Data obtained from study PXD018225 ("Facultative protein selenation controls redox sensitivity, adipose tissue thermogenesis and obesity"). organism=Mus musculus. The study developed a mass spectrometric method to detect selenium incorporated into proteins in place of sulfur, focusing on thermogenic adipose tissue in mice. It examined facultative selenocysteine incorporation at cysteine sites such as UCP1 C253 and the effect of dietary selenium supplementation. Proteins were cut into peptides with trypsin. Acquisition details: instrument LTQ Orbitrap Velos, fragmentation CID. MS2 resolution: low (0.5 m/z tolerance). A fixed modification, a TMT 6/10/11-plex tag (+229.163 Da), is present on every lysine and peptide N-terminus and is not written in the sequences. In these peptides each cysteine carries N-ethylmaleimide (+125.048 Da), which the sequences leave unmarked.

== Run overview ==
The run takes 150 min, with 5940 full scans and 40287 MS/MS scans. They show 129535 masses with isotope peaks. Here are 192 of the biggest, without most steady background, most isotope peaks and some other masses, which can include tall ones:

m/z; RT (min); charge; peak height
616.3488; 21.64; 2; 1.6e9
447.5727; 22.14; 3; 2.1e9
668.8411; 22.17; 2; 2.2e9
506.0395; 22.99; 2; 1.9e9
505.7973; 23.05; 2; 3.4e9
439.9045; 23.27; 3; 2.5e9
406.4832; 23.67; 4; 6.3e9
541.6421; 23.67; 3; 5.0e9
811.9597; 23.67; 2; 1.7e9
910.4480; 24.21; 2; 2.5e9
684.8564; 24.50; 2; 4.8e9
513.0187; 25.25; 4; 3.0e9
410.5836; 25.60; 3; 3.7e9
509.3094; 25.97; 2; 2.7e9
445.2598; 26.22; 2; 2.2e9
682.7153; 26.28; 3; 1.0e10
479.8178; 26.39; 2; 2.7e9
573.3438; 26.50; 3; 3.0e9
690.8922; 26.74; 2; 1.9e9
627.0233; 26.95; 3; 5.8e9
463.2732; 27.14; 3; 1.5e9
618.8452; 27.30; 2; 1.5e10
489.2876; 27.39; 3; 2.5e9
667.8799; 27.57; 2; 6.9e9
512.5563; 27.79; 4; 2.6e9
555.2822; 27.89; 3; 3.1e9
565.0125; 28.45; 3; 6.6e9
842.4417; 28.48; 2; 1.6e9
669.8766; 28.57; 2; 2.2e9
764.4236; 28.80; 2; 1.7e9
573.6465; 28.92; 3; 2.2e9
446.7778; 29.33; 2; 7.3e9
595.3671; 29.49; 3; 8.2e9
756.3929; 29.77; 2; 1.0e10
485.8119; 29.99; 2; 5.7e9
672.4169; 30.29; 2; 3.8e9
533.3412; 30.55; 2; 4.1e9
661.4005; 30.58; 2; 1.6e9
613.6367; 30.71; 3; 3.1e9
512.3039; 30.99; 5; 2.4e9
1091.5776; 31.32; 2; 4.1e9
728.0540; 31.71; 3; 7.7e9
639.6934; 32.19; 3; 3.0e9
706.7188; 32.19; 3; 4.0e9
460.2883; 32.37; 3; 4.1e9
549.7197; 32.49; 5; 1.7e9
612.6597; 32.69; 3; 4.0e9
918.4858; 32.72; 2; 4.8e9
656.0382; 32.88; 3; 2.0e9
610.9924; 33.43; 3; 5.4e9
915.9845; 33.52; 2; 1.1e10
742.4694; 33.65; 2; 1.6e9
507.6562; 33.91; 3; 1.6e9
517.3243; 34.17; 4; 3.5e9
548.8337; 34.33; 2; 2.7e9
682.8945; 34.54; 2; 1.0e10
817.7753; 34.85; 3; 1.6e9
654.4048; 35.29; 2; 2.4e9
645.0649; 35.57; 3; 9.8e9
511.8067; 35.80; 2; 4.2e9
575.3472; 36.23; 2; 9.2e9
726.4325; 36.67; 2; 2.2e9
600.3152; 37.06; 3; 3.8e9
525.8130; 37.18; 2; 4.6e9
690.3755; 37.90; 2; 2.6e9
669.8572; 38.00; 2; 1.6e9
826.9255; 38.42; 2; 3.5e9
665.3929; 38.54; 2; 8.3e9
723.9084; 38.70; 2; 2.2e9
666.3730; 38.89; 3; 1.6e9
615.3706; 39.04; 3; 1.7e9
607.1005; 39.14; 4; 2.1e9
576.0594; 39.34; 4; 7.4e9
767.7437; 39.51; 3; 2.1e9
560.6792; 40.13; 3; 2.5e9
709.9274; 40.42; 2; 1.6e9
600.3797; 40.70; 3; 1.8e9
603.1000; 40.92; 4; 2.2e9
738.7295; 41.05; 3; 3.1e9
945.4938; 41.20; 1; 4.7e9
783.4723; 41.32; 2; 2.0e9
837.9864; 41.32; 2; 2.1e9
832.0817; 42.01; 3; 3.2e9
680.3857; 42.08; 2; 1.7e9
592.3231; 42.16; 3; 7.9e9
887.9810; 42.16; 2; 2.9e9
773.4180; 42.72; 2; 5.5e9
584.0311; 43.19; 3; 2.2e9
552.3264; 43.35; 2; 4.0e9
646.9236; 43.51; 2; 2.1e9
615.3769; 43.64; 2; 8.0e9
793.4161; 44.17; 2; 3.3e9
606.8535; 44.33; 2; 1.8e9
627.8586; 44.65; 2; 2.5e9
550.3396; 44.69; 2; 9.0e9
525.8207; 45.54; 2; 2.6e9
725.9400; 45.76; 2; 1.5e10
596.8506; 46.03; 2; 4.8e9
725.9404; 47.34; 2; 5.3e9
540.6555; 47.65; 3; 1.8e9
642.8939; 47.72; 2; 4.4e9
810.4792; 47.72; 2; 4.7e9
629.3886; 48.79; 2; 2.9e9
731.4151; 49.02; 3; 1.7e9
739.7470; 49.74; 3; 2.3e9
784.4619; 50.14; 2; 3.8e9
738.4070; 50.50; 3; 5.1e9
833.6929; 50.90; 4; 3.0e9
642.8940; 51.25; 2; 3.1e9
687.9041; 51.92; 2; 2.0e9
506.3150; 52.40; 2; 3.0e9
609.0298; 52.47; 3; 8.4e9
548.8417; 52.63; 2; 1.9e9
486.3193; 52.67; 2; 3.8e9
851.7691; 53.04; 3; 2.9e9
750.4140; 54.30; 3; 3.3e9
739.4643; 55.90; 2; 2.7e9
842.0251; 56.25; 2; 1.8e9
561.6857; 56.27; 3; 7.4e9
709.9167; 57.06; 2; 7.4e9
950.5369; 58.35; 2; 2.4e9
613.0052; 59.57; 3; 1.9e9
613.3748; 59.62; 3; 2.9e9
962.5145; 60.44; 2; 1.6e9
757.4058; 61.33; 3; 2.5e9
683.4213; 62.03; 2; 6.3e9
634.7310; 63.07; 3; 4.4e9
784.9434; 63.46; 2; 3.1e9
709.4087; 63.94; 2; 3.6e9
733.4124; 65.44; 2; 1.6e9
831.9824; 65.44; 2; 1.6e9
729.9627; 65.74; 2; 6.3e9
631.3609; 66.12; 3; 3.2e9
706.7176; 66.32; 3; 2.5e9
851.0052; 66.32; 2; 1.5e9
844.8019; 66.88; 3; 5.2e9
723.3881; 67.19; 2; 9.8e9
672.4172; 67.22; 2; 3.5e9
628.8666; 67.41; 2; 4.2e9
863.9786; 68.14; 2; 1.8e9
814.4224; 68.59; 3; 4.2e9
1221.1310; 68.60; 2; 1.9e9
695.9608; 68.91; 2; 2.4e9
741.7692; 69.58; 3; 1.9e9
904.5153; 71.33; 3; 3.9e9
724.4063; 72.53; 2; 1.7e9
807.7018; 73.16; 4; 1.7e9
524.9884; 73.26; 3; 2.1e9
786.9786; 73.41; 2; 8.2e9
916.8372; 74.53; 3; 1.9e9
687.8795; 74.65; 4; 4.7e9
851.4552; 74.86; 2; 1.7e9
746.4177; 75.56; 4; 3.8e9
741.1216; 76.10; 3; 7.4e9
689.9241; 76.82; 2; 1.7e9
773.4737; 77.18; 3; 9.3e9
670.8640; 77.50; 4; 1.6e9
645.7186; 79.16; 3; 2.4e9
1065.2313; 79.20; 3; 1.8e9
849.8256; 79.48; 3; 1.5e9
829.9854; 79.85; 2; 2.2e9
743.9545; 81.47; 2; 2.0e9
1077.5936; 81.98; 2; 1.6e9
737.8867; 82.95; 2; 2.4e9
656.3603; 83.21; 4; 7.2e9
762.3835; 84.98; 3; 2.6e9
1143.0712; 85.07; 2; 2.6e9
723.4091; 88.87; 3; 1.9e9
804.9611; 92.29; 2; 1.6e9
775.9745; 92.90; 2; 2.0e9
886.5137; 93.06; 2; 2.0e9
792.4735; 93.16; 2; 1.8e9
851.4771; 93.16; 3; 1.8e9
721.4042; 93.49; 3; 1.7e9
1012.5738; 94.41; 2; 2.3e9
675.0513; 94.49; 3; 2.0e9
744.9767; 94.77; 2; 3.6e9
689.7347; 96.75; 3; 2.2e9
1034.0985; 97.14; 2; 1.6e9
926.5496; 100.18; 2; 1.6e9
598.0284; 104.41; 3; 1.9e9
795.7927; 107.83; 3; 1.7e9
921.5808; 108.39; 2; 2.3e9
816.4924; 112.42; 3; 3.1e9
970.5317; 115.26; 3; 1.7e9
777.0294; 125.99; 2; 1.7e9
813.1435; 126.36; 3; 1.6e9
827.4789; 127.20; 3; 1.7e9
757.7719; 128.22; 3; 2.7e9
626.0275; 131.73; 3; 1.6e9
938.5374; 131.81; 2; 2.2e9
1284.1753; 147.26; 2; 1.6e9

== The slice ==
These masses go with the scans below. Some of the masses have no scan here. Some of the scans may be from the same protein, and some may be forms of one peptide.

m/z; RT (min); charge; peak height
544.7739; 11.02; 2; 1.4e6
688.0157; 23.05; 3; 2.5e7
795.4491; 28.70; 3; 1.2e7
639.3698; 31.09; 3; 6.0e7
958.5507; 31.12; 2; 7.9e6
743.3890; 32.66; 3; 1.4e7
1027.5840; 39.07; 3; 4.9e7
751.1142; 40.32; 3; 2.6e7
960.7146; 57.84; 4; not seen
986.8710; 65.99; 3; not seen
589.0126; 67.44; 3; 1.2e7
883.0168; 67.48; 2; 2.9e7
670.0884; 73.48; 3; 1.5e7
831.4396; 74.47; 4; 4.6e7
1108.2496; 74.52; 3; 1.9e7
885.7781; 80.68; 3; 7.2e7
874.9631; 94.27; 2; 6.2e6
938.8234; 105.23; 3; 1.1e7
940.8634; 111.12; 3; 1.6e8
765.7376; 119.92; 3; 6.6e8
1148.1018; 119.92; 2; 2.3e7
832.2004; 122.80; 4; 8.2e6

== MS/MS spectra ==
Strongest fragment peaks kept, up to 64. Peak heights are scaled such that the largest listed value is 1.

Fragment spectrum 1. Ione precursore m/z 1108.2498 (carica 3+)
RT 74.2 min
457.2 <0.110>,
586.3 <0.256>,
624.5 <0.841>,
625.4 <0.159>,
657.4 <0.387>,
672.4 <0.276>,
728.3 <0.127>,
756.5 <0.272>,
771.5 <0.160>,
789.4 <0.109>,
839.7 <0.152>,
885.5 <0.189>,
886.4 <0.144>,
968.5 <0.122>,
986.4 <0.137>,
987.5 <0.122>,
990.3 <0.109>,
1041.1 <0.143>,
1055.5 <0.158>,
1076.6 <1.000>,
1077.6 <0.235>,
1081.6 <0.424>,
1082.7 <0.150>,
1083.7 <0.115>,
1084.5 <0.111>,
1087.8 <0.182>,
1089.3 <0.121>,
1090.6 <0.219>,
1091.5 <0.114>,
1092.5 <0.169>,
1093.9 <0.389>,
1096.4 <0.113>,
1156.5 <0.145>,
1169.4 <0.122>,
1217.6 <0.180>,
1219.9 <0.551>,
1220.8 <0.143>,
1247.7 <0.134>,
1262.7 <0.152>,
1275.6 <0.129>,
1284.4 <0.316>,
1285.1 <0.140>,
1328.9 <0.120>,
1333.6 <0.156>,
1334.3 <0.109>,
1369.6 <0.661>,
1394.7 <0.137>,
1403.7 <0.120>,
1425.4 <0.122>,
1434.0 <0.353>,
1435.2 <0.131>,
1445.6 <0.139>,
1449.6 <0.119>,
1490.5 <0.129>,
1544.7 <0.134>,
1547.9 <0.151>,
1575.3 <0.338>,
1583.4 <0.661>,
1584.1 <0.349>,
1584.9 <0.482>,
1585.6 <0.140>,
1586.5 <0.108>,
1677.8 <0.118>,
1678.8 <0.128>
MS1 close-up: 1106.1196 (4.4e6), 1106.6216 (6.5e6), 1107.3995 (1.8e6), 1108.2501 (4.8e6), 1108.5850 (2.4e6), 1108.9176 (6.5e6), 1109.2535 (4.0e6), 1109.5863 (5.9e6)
Labelled peaks: y7 (789.4), y9 (1247.7), y9^2 (624.5), y11 (1449.6), y12 (1677.8), y12^2 (839.7), y15^2 (990.3), y19^2 (1169.4), y20^2 (1219.9), y21^2 (1284.4), y22^2 (1333.6), y23^2 (1369.6), y24^2 (1434.0), y25^2 (1490.5), b2 (457.2), b3 (586.3), b4 (657.4), b5 (756.5), b6 (885.5), b7 (986.4), b9 (1156.5), b18^2 (1217.6), b25^2 (1575.3), y7-H2O (771.5), b7-H2O (968.5), b8-H2O (1081.6), y12 13C (1678.8)
Top hit: NLEAVETLGSTSTICSDKTGTLTQNR
Estimated probability: 99%
Source protein: Sodium/potassium-transporting ATPase subunit alpha-2 (Atp1a2, Q6PIE5) (or a close relative)

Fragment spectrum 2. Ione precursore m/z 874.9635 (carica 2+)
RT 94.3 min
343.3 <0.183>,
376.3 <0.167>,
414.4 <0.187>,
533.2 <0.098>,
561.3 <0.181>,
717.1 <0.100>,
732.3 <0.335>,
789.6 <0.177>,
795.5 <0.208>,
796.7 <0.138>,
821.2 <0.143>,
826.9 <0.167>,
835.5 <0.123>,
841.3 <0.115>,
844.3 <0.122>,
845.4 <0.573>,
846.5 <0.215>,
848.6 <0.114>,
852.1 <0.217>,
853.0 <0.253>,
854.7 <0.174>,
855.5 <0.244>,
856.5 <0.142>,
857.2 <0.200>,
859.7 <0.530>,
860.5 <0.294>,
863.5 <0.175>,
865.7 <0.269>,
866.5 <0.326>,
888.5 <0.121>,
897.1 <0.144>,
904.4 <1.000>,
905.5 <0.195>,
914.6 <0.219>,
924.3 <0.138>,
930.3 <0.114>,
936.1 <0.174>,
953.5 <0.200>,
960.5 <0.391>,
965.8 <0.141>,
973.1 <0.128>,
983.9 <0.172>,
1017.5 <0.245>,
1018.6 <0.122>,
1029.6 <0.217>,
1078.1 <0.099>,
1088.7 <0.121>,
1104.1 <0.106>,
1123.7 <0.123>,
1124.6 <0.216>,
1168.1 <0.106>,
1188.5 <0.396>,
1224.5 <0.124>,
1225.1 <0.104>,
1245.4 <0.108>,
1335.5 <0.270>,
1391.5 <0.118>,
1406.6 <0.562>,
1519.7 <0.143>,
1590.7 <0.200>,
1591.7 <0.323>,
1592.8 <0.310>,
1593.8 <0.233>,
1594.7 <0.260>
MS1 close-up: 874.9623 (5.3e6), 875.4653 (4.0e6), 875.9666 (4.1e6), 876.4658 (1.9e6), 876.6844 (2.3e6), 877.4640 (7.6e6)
Labelled peaks: y1 (376.3), y3 (732.3), y4 (845.4), y5 (960.5), y6 (1188.5), y7 (1335.5), y8 (1406.6), b1 (343.3), b2 (414.4), b3 (561.3), b5 (904.4), b6 (1017.5), b7 (1245.4), y4 13C (846.5), b5 13C (905.5), b6 13C (1018.6)
Top hit: LAFCDICQK
Estimated probability: 99%
Source protein: RAF proto-oncogene serine/threonine-protein kinase (Raf1, Q99N57)

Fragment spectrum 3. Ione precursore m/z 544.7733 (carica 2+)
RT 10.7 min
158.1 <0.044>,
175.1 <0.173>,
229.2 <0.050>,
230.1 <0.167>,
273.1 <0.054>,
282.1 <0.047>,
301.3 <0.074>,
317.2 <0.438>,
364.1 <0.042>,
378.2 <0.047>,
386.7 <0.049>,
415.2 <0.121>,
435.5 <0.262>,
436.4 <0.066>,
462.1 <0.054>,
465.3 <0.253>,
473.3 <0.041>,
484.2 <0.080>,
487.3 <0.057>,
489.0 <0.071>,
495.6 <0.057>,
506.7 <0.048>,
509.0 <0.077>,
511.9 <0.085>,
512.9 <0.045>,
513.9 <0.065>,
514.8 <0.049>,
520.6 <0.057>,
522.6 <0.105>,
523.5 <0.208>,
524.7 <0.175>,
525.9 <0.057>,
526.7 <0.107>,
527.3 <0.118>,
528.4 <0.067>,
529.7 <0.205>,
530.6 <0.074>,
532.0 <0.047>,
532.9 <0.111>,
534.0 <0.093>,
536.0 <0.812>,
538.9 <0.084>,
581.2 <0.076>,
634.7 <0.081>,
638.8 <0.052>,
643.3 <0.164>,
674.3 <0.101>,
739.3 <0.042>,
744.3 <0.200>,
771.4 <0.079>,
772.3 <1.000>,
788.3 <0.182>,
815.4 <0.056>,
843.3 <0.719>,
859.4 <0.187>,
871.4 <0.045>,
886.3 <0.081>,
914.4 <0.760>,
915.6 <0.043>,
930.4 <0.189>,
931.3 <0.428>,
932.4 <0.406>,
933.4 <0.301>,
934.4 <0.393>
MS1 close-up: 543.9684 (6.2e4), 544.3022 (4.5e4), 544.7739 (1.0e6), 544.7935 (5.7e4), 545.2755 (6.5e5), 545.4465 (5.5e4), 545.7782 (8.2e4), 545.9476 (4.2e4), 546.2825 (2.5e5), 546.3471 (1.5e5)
Labelled peaks: y1 (175.1), y3 (317.2), y5 (674.3), y6 (788.3), b1 (301.3), b2 (415.2), b3 (643.3), b4 (772.3), b5 (843.3), b6 (914.4), y1-NH3 (158.1), y2-NH3 (229.2), y6-NH3 (771.4), a1 (273.1), a4 (744.3), a5 (815.4), precursor-H2O^2 (536.0), b6 13C (915.6)
Top hit: ANCEAAR
Estimated probability: 98%
Source protein: Vigilin (Hdlbp, Q8VDJ3)

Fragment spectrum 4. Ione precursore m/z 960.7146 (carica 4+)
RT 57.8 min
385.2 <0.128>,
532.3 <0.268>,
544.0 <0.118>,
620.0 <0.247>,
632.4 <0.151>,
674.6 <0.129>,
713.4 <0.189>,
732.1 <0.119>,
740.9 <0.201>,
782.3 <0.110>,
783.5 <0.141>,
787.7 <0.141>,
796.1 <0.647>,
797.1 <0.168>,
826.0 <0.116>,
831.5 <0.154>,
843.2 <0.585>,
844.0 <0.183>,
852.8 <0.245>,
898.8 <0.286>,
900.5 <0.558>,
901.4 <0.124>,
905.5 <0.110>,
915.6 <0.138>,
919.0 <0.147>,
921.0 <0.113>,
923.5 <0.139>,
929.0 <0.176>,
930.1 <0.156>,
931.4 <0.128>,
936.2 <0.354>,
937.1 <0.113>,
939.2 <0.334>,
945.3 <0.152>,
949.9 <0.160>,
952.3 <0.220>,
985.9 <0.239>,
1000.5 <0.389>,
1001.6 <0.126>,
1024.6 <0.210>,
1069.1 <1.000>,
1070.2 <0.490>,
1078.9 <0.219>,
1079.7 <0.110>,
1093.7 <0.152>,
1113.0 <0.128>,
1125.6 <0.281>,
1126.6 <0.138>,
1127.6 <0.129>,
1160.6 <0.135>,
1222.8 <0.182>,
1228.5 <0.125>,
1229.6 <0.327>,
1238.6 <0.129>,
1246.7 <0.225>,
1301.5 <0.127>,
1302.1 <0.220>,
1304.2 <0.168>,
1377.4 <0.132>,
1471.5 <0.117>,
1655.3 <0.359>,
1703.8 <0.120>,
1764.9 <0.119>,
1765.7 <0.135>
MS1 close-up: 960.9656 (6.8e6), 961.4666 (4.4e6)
Labelled peaks: y2 (532.3), y9 (1238.6), y9^2 (620.0), y13^2 (843.2), y15^2 (936.2), y16^2 (1000.5), y17^2 (1069.1), y18^2 (1125.6), y20^2 (1246.7), y20^3 (831.5), y21^2 (1304.2), y22^2 (1377.4), y22^3 (919.0), y24^3 (1024.6), b4 (632.4), b5^2 (385.2), b7^2 (544.0), b10^2 (732.1), b11^2 (796.1), b12 (1703.8), b12^2 (852.8), b13^2 (921.0), b14^2 (985.9), b16^2 (1078.9), b20^2 (1301.5), b28^3 (1222.8), b6 or y14^2 (900.5)
Top hit: MTVAHMWFDNQIHEADTTEDQSGATFDKR
Estimated probability: 99%
Source protein: Sodium/potassium-transporting ATPase subunit alpha-2 (Atp1a2, Q6PIE5)

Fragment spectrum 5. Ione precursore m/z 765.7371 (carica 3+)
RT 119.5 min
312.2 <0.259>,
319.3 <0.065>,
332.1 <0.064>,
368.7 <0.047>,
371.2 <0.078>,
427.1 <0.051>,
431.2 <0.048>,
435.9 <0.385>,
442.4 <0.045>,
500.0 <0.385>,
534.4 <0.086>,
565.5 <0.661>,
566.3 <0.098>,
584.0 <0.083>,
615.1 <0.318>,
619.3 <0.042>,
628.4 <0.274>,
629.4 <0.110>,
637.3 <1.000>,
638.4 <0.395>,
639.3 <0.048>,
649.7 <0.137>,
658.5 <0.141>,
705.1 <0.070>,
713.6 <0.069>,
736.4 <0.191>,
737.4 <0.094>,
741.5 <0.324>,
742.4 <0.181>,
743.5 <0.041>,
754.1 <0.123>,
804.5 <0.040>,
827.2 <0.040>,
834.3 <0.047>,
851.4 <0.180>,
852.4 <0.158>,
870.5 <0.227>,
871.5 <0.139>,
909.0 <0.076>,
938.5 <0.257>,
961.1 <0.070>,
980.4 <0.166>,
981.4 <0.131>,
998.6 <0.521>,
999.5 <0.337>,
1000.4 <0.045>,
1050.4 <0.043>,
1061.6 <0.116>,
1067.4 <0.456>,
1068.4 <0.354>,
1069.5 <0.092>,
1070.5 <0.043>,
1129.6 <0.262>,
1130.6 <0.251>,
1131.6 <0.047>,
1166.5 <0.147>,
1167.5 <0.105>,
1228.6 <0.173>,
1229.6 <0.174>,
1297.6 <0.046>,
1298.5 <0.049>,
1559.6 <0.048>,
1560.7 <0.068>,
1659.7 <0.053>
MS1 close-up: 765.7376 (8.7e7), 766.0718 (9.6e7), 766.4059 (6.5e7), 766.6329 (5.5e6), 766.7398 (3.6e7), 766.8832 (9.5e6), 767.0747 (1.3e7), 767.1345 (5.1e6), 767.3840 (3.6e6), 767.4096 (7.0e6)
Labelled peaks: y2 (312.2), y3 (427.1), y5 (637.3), y5^2 (319.3), y6 (736.4), y6^2 (368.7), y7 (851.4), y8 (980.4), y9 (1067.4), y9^2 (534.4), y10 (1166.5), y10^2 (584.0), y11 (1297.6), b2 (442.4), b4 (628.4), b5 (741.5), b5^2 (371.2), b6 (870.5), b6^2 (435.9), b7 (998.6), b7^2 (500.0), b8 (1129.6), b8^2 (565.5), b9 (1228.6), b9^2 (615.1), b10^2 (658.5), b12 (1559.6), y5-H2O (619.3), y9-NH3 (1050.4), y11^2 or b10-H2O^2 (649.7), b4 13C (629.4), y5 13C (638.4), y6 13C (737.4), b5 13C (742.4), b6 13C (871.5), y8 13C (981.4), b7 13C (999.5), y9 13C (1068.4), y10 13C (1167.5)
Top hit: IVGELEQMVSEDVPLDHR
Estimated probability: 99%
Source protein: Vigilin (Hdlbp, Q8VDJ3)

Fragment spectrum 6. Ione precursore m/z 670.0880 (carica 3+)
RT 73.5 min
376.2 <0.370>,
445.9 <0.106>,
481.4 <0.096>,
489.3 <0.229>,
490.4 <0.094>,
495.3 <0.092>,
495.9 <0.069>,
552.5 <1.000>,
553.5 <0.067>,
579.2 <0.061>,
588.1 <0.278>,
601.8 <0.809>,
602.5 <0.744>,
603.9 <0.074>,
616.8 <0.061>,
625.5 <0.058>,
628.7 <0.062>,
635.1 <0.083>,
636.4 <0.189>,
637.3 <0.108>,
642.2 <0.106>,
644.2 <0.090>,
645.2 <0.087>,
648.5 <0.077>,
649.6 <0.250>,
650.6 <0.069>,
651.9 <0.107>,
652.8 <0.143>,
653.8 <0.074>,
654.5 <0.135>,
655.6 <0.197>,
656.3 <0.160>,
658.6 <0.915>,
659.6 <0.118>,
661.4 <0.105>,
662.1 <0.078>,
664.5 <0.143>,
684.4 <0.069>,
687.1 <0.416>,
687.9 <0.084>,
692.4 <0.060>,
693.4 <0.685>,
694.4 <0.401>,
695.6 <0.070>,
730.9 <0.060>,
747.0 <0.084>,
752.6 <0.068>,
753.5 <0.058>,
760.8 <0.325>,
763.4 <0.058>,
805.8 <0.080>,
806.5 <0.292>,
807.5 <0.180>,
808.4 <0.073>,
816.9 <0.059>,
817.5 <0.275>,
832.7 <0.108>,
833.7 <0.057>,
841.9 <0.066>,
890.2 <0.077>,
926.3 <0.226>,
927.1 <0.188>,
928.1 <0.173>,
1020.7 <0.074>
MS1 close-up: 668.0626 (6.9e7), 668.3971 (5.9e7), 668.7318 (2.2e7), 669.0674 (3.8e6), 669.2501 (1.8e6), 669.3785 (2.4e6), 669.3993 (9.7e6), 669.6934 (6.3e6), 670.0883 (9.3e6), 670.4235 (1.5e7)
Labelled peaks: y1 (376.2), y2 (489.3), y3 (636.4), y4 (693.4), y5 (806.5), y11^2 (832.7), b4^2 (445.9), b5^2 (495.3), b6^2 (552.5), b7^2 (601.8), b8^2 (658.6), b9^2 (687.1), b10^2 (760.8), b11^2 (816.9), b2-H2O (684.4), b8-H2O^2 (649.6), y2 13C (490.4), y4 13C (694.4), y5 13C (807.5)
Top hit: DKSTVNVLGFLK
Estimated probability: 99%
Source protein: Receptor-type tyrosine-protein phosphatase gamma (Ptprg, Q05909)

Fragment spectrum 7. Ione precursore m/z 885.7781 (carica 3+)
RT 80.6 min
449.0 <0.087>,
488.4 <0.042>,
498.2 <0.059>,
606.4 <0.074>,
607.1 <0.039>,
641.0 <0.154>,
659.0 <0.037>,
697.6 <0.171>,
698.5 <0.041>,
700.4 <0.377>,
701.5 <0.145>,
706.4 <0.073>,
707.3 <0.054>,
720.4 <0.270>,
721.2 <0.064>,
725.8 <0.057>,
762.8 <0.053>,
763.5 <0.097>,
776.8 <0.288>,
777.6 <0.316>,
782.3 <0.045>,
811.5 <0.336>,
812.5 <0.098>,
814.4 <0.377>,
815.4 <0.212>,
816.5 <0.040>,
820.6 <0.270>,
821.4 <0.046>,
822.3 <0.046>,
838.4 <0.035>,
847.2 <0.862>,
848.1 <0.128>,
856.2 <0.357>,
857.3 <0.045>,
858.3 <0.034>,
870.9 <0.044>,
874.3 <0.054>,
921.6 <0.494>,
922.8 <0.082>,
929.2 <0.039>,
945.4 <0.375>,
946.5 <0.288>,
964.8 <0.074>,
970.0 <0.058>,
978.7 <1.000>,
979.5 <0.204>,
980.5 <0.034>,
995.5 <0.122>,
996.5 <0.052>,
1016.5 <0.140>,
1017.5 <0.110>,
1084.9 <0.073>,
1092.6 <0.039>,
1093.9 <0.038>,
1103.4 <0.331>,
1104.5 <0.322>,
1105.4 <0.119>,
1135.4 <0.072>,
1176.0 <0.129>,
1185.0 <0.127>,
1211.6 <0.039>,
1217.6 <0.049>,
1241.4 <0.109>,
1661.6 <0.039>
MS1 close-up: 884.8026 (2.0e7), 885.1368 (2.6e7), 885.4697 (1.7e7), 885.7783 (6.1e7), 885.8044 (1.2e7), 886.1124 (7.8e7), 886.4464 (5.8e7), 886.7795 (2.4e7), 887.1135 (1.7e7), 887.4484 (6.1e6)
Labelled peaks: y4 (488.4), y6 (700.4), y7 (814.4), y8 (945.4), y9 (1016.5), y10 (1103.4), b6^2 (449.0), b7 (995.5), b7^2 (498.2), b9 (1211.6), b9^2 (606.4), b10^2 (720.4), b11^2 (776.8), b12^2 (820.6), b13^2 (856.2), b14^2 (921.6), b15^2 (978.7), b17^2 (1084.9), b18^2 (1135.4), b19^2 (1185.0), b20^2 (1241.4), y19-H2O^2 (1092.6), b12-H2O^2 (811.5), b19-NH3^2 or b19-H2O^2 (1176.0), y6 13C (701.5), y7 13C (815.4), y8 13C (946.5), b7 13C (996.5), y9 13C (1017.5)
Top hit: SHSNQLVTDCISAMNPDTVLR
Estimated probability: 99%
Source protein: 3'(2'),5'-bisphosphate nucleotidase 1 (Bpnt1, Q9Z0S1)

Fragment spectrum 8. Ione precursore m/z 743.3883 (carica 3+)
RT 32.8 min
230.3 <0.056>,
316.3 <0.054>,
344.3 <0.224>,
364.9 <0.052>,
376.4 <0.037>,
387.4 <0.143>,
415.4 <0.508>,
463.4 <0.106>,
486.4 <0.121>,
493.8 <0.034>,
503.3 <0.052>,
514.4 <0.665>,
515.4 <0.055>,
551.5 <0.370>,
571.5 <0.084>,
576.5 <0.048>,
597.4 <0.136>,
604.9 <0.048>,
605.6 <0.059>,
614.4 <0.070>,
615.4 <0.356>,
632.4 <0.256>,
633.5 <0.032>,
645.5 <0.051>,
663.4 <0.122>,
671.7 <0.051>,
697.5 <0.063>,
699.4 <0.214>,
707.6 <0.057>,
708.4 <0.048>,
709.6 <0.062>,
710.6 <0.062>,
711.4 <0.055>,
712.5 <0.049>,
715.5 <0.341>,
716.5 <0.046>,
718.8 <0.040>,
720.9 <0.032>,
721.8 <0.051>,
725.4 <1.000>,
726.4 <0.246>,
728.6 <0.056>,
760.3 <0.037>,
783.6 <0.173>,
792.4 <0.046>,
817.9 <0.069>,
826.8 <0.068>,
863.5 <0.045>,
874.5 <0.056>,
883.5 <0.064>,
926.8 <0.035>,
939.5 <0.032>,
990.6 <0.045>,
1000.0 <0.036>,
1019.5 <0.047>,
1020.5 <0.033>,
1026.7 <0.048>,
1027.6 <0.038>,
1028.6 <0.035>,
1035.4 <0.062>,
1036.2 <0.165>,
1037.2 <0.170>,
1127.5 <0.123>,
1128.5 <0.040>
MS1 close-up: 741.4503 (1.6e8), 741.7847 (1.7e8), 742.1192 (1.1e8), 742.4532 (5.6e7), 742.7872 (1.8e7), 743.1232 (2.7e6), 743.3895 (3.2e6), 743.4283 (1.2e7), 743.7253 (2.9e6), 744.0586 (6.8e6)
Labelled peaks: y1 (376.4), y2 (463.4), y3 (576.5), y4 (663.4), y5 (792.4), y6 (939.5), y7 (1026.7), y8 (1127.5), b5 (728.6), b8^2 (551.5), b12^2 (783.6), b14^2 (883.5), y7 13C (1027.6), y8 13C (1128.5)
Top hit: GLGRDEEDTSFESLSK
Estimated probability: 99%
Source protein: TRAF family member-associated NF-kappa-B activator (Tank, P70347)

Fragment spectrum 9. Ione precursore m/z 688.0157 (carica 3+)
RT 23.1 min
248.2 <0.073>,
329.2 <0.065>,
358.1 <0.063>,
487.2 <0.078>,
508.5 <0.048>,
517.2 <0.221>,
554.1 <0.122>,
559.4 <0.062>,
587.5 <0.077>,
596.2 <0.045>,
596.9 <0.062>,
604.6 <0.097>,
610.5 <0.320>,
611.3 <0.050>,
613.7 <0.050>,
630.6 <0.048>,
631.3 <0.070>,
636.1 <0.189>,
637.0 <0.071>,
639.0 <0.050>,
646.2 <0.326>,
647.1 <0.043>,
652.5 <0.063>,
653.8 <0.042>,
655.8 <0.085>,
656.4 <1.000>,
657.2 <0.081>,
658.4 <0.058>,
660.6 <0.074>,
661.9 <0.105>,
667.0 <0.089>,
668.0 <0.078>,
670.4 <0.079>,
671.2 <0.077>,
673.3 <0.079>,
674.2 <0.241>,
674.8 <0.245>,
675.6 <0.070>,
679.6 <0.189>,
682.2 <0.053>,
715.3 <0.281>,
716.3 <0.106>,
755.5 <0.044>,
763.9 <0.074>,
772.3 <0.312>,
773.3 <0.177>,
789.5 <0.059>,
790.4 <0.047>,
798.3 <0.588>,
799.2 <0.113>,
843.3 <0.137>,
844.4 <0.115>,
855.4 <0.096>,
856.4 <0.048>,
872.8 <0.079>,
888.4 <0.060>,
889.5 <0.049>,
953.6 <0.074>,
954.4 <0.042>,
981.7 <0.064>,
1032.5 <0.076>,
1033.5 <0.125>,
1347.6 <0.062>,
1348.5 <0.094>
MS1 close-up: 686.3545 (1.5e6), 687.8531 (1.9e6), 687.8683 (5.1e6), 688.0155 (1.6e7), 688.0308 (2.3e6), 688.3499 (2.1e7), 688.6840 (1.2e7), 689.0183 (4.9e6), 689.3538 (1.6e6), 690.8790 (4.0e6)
Labelled peaks: y7 (715.3), y7^2 (358.1), y8 (772.3), y9 (843.3), y13^2 (604.6), y19^2 (888.4), b6 (798.3), b7 (855.4), b11^2 (610.5), b12^2 (646.2), b13 (1347.6), b13^2 (674.8), y5-H2O (487.2), b4 or b10^2 (554.1), y7 13C (716.3), y8 13C (773.3), b6 13C (799.2), b7 13C (856.4)
Top hit: GPP[Oxidation]GPM[Oxidation]GPPGLAGPP[Oxidation]GESGR
Estimated probability: 20%
Competing matches: GPP[Oxidation]GP[Oxidation]MGPPGLAGPP[Oxidation]GESGR (confidence 10%)
These differ only in where the modification sits.
Source protein: Collagen alpha-1(I) chain (Col1a1, P11087), if the peptide is right

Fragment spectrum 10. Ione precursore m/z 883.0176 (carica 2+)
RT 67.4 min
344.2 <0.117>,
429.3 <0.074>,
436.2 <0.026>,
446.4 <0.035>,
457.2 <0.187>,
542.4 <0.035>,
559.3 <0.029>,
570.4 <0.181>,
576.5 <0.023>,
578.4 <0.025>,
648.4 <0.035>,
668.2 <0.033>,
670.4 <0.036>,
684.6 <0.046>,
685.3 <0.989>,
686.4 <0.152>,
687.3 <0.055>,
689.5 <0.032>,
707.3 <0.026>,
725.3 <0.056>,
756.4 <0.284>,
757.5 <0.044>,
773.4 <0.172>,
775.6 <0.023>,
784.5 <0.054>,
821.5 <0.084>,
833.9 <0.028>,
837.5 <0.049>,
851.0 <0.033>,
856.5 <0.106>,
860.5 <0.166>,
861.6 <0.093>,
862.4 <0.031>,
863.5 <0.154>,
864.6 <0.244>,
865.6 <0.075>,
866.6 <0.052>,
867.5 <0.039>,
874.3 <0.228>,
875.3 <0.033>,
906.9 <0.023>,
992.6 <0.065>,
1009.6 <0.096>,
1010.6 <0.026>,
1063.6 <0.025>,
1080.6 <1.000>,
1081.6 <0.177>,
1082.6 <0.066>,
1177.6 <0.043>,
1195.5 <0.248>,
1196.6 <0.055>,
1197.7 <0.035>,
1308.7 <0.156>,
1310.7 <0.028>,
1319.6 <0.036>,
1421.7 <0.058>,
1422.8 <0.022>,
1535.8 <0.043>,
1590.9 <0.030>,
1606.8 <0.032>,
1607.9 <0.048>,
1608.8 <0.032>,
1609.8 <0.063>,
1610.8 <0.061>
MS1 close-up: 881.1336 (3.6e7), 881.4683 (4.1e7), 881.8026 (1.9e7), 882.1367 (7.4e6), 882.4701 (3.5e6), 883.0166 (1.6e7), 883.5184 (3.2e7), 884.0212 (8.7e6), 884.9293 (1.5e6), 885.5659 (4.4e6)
Labelled peaks: y4 (446.4), y5 (559.3), y6 (687.3), y7 (784.5), y9 (1009.6), y10 (1080.6), y11 (1195.5), y12 (1308.7), y13 (1421.7), b1 (344.2), b2 (457.2), b3 (570.4), b4 (685.3), b5 (756.4), b10 (1319.6), b13 (1590.9), y8-H2O (863.5), y9-NH3 (992.6), y11-H2O (1177.6), b4-NH3 (668.2), a6 (856.5), precursor-H2O^2 (874.3), b4 13C (686.4), b5 13C (757.5), y9 13C (1010.6), y10 13C (1081.6), y11 13C (1196.6), y13 13C (1422.8)
Top hit: NLLDAQPPQLGTLR
Estimated probability: 99%
Source protein: Protein FAM210A (Fam210a, Q8BGY7)

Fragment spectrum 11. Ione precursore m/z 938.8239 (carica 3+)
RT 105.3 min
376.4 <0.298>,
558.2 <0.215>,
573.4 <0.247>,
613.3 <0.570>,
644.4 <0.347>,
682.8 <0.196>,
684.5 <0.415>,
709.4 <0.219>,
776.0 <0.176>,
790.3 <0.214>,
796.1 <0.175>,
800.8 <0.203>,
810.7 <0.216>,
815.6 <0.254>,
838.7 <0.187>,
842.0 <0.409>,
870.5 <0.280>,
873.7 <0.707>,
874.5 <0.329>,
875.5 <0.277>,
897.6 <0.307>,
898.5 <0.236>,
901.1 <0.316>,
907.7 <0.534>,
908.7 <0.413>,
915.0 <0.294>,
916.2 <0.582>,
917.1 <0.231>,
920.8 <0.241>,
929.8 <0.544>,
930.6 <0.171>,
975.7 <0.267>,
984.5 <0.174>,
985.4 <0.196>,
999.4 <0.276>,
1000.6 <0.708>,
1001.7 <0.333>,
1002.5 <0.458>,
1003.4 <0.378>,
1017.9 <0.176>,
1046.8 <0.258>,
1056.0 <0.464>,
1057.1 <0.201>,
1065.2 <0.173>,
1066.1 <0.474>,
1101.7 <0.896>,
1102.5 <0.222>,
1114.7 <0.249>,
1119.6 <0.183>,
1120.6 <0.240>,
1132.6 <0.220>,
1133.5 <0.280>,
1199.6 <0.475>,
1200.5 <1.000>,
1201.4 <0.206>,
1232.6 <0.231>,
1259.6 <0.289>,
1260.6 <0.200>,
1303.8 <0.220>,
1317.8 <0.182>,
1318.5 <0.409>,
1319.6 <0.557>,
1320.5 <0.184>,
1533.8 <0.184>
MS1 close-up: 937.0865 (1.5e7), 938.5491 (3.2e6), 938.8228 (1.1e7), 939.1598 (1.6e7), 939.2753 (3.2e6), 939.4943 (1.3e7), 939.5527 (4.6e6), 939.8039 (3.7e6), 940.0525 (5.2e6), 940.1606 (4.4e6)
Labelled peaks: y5 (613.3), y6 (684.5), y7 (815.6), y9 (1114.7), y22^2 (1200.5), b7 (1002.5), b9 (1259.6), b15^2 (907.7), b16^2 (1000.6), b17^2 (1066.1), b18^2 (1101.7), b7-NH3 (985.4), b14-H2O^2 or y15^2 (842.0), b7-H2O or y8-NH3 (984.5), b9 13C (1260.6)
Top hit: WSGSQQVEQPTGSVLWMAPEVIR
Estimated probability: 90%
Source protein: RAF proto-oncogene serine/threonine-protein kinase (Raf1, Q99N57)

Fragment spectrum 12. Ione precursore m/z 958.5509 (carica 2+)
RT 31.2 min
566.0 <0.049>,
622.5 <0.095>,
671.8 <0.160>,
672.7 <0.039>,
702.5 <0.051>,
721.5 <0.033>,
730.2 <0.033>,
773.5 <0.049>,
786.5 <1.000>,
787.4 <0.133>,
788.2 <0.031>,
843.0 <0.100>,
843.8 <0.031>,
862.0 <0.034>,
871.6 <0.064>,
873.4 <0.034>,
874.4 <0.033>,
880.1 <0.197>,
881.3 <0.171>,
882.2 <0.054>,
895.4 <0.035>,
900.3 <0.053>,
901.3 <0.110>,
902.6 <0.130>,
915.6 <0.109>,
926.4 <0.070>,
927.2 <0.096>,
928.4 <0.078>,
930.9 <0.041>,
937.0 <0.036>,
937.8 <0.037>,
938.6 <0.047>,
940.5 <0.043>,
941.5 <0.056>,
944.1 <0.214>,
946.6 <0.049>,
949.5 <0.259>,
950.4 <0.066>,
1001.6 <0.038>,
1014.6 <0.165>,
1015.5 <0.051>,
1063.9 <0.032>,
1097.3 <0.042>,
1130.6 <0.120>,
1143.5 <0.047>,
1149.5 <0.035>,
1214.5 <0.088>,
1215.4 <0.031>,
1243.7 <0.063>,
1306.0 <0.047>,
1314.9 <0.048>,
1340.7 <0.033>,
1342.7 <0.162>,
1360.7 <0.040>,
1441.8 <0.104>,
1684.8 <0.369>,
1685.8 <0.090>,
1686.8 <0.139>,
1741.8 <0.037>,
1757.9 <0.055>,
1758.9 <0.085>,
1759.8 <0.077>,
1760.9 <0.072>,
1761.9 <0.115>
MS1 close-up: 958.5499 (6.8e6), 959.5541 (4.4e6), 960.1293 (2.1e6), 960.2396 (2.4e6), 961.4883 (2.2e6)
Labelled peaks: y7 (786.5), y8 (915.6), y9 (1014.6), y10 (1143.5), y11 (1214.5), b2 (702.5), b3 (773.5), b4 (902.6), b5 (1001.6), b6 (1130.6), b7 (1243.7), b7^2 (622.5), b8 (1342.7), b9 (1441.8), b11 (1684.8), b11^2 (843.0), a8 (1314.9), precursor-H2O^2 (949.5), y7 13C (787.4), y9 13C (1015.5), y11 13C (1215.4), b11 13C (1685.8)
Top hit: DKAEVELVVQDGR
Estimated probability: 99%
Source protein: Vascular cell adhesion protein 1 (Q544V4)

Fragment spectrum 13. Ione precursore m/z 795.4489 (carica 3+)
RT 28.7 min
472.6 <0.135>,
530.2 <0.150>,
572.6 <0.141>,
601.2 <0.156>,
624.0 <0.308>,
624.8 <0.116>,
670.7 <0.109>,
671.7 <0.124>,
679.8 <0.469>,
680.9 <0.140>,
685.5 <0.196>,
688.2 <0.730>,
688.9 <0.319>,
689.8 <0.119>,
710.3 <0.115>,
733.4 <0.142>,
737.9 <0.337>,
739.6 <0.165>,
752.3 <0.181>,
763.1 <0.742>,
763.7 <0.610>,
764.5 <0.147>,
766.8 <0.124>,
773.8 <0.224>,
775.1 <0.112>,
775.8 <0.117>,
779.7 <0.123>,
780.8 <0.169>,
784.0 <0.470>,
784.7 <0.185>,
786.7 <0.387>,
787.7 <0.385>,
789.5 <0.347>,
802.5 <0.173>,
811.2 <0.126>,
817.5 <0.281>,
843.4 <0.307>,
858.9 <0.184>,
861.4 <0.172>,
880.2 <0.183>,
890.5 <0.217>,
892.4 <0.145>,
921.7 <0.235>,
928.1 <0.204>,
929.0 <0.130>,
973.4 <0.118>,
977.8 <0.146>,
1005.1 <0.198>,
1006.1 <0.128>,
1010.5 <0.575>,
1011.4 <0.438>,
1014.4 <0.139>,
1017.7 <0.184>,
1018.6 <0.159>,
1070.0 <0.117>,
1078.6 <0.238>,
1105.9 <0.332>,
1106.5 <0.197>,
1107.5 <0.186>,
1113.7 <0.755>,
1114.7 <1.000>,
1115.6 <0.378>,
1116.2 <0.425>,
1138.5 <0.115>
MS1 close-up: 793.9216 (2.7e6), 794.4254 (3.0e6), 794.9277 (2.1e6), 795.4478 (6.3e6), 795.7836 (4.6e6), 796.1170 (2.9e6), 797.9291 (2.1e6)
Labelled peaks: y2 (733.4), y5 (1017.7), y7^2 (624.0), y8^2 (688.2), y10^2 (811.2), y11^2 (892.4), y12^2 (928.1), y13^2 (977.8), b3 (530.2), b7 (1010.5), b8 (1138.5), b14^2 (1005.1), precursor-H2O^3 (789.5), b7 13C (1011.4)
Top hit: NSVAYMDQQTGNLKK
Estimated probability: 99%
Source protein: Collagen alpha-1(I) chain (Col1a1, P11087)

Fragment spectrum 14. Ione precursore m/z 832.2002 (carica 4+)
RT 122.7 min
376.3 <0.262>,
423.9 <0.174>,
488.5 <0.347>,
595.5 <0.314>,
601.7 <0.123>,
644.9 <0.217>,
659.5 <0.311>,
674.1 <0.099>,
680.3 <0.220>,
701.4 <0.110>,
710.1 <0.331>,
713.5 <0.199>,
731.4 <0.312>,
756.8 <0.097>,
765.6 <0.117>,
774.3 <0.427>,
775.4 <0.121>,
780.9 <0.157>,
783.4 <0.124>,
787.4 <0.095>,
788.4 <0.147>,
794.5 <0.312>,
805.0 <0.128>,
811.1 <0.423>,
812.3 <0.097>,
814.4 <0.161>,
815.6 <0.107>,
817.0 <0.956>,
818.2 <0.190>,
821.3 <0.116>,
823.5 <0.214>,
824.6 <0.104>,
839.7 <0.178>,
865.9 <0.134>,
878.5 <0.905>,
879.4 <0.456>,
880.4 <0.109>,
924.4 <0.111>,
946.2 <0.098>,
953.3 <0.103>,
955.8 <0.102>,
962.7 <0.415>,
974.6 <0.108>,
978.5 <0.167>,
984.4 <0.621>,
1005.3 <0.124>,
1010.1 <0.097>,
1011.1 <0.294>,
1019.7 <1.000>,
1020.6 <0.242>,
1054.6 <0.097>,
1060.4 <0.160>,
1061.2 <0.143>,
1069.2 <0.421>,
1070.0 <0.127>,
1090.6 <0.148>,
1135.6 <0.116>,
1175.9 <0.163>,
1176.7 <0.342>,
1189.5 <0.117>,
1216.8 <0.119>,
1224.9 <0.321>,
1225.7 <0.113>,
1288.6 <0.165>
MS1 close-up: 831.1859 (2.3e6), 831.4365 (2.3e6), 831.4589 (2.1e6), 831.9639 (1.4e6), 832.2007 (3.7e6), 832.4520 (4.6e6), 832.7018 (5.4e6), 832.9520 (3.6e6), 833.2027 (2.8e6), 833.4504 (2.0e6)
Labelled peaks: y1 (376.3), y3^2 (423.9), y7^2 (659.5), y8^2 (710.1), b5 (731.4), b6 (878.5), b8 (1090.6), b9 (1189.5), b5-H2O (713.5), y4^2 or b7^2 (488.5), b6 13C (879.4)
Top hit: DVSSLFPDVVNCM[Oxidation]QTDNLELKK isolated at M+2
Estimated probability: 98%
Source protein: AP-2 complex subunit beta (Ap2b1, Q9DBG3)

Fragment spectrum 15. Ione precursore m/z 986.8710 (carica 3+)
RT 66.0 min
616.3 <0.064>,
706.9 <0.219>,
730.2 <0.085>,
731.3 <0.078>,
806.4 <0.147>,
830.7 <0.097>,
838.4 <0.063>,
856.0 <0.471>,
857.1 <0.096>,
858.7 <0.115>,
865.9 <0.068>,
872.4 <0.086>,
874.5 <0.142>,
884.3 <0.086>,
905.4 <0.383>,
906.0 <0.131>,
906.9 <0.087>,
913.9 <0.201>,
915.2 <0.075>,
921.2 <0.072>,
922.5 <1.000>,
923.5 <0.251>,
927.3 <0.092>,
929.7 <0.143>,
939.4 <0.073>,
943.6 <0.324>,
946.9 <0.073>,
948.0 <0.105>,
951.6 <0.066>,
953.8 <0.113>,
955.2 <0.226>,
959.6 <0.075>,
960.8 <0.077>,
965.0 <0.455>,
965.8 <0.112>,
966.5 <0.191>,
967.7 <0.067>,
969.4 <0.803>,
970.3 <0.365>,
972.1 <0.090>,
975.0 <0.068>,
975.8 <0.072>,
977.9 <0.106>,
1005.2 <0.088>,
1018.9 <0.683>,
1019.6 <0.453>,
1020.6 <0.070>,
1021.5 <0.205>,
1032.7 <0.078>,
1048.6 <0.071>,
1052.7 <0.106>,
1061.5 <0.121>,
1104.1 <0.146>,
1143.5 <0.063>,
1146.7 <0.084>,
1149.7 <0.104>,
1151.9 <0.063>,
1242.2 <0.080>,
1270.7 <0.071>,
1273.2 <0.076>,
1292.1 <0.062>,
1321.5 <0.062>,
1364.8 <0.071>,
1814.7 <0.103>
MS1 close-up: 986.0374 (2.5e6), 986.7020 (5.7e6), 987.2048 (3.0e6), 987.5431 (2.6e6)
Labelled peaks: y6 (922.5), y7 (1021.5), y8 (1149.7), y14^2 (927.3), y18^2 (1242.2), b10^2 (806.4), b11^2 (856.0), b12^2 (905.4), b13^2 (969.4), b14^2 (1018.9), b17^2 (1146.7), b19^2 (1292.1), y6 13C (923.5)
Top hit: MDKNASTFEEVVQVPSAYQK
Estimated probability: 99%
Source protein: Src substrate cortactin (Cttn, Q60598)

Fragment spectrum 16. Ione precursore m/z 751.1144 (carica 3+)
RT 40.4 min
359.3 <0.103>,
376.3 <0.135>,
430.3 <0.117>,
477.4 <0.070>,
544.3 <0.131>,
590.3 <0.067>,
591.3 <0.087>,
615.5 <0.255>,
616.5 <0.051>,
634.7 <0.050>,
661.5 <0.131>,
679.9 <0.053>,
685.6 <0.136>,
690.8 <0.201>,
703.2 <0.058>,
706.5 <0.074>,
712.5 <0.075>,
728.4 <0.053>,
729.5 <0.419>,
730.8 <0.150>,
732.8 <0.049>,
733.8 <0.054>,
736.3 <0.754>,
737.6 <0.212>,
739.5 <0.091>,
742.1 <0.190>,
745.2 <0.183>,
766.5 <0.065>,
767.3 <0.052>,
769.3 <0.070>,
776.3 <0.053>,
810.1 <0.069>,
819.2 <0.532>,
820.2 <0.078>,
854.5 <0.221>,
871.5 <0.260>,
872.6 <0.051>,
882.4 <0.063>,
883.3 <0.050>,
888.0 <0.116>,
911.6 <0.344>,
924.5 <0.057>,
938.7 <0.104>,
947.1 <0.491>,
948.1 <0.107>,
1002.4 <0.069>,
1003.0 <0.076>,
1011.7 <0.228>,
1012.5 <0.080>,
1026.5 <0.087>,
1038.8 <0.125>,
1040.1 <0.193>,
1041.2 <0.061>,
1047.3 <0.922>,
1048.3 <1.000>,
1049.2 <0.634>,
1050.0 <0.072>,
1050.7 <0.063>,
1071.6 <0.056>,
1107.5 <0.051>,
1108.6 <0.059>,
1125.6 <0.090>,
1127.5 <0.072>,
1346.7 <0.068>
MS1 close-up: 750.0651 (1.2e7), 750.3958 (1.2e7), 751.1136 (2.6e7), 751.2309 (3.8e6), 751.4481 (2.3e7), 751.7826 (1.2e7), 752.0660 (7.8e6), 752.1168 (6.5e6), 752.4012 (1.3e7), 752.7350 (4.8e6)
Labelled peaks: y1 (376.3), y2 (477.4), y3 (590.3), y4 (661.5), y6 (871.5), y9^2 (591.3), y11^2 (685.6), y12^2 (742.1), y14^2 (819.2), y16^2 (911.6), y17^2 (947.1), b1 (359.3), b2 (430.3), b3 (544.3), b4 (615.5), b5 (712.5), b6 (769.3), b7 (882.4), b10 (1127.5), b12^2 (690.8), b13^2 (739.5), b16^2 (888.0), b17^2 (938.7), y14-H2O^2 (810.1), b13-H2O^2 or b13-NH3^2 (730.8), precursor-H2O^3 (745.2), b4 13C (616.5), y6 13C (872.6)
Top hit: EANAPGLTSGPRPLALTK
Estimated probability: 99%
Source protein: Formylglycine-generating enzyme (Sumf1, Q8R0F3)

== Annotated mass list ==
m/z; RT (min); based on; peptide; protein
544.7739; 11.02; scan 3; ANCEAAR; Hdlbp
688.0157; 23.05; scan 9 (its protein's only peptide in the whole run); GPP[Oxidation]GPM[Oxidation]GPPGLAGPP[Oxidation]GESGR (only a guess); Col1a1, if the peptide is right (rests on one peptide)
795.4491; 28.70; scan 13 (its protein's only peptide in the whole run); NSVAYMDQQTGNLKK; Col1a1 (rests on one peptide)
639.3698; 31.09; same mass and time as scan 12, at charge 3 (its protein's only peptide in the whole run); DKAEVELVVQDGR; Vascular cell adhesion protein 1 (Q544V4) (rests on one peptide)
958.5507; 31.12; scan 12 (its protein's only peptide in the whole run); DKAEVELVVQDGR; Vascular cell adhesion protein 1 (Q544V4) (rests on one peptide)
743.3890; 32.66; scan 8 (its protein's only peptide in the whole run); GLGRDEEDTSFESLSK; Tank (rests on one peptide)
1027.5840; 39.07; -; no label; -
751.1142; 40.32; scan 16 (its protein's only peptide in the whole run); EANAPGLTSGPRPLALTK; Sumf1 (rests on one peptide)
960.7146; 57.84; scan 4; MTVAHMWFDNQIHEADTTEDQSGATFDKR; Atp1a2
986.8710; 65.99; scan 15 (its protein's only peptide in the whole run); MDKNASTFEEVVQVPSAYQK; Cttn (rests on one peptide)
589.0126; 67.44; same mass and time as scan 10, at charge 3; NLLDAQPPQLGTLR; Fam210a
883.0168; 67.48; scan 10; NLLDAQPPQLGTLR; Fam210a
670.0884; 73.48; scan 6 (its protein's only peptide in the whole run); DKSTVNVLGFLK; Ptprg (rests on one peptide)
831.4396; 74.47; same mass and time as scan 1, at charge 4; NLEAVETLGSTSTICSDKTGTLTQNR; Atp1a2 (or a close relative)
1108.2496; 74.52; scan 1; NLEAVETLGSTSTICSDKTGTLTQNR; Atp1a2 (or a close relative)
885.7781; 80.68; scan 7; SHSNQLVTDCISAMNPDTVLR; Bpnt1
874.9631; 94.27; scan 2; LAFCDICQK; Raf1
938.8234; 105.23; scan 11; WSGSQQVEQPTGSVLWMAPEVIR; Raf1
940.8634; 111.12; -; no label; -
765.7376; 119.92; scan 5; IVGELEQMVSEDVPLDHR; Hdlbp
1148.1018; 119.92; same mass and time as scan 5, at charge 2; IVGELEQMVSEDVPLDHR; Hdlbp
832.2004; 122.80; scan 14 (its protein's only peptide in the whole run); DVSSLFPDVVNCM[Oxidation]QTDNLELKK isolated at M+2; Ap2b1 (rests on one peptide)

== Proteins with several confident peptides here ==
- Scans 1 and 4: 2 peptides of Sodium/potassium-transporting ATPase subunit alpha-2 (Atp1a2, Q6PIE5). These scans cover residues 358-412 of its 1020 residues. 1 of the peptides could also come from a close relative.
- Scans 2 and 11: 2 peptides of RAF proto-oncogene serine/threonine-protein kinase (Raf1, Q99N57). These scans cover residues 149-157 and 496-518 of its 648 residues.
- Scans 3 and 5: 2 peptides of Vigilin (Hdlbp, Q8VDJ3). These scans cover residues 634-640 and 1120-1137 of its 1268 residues.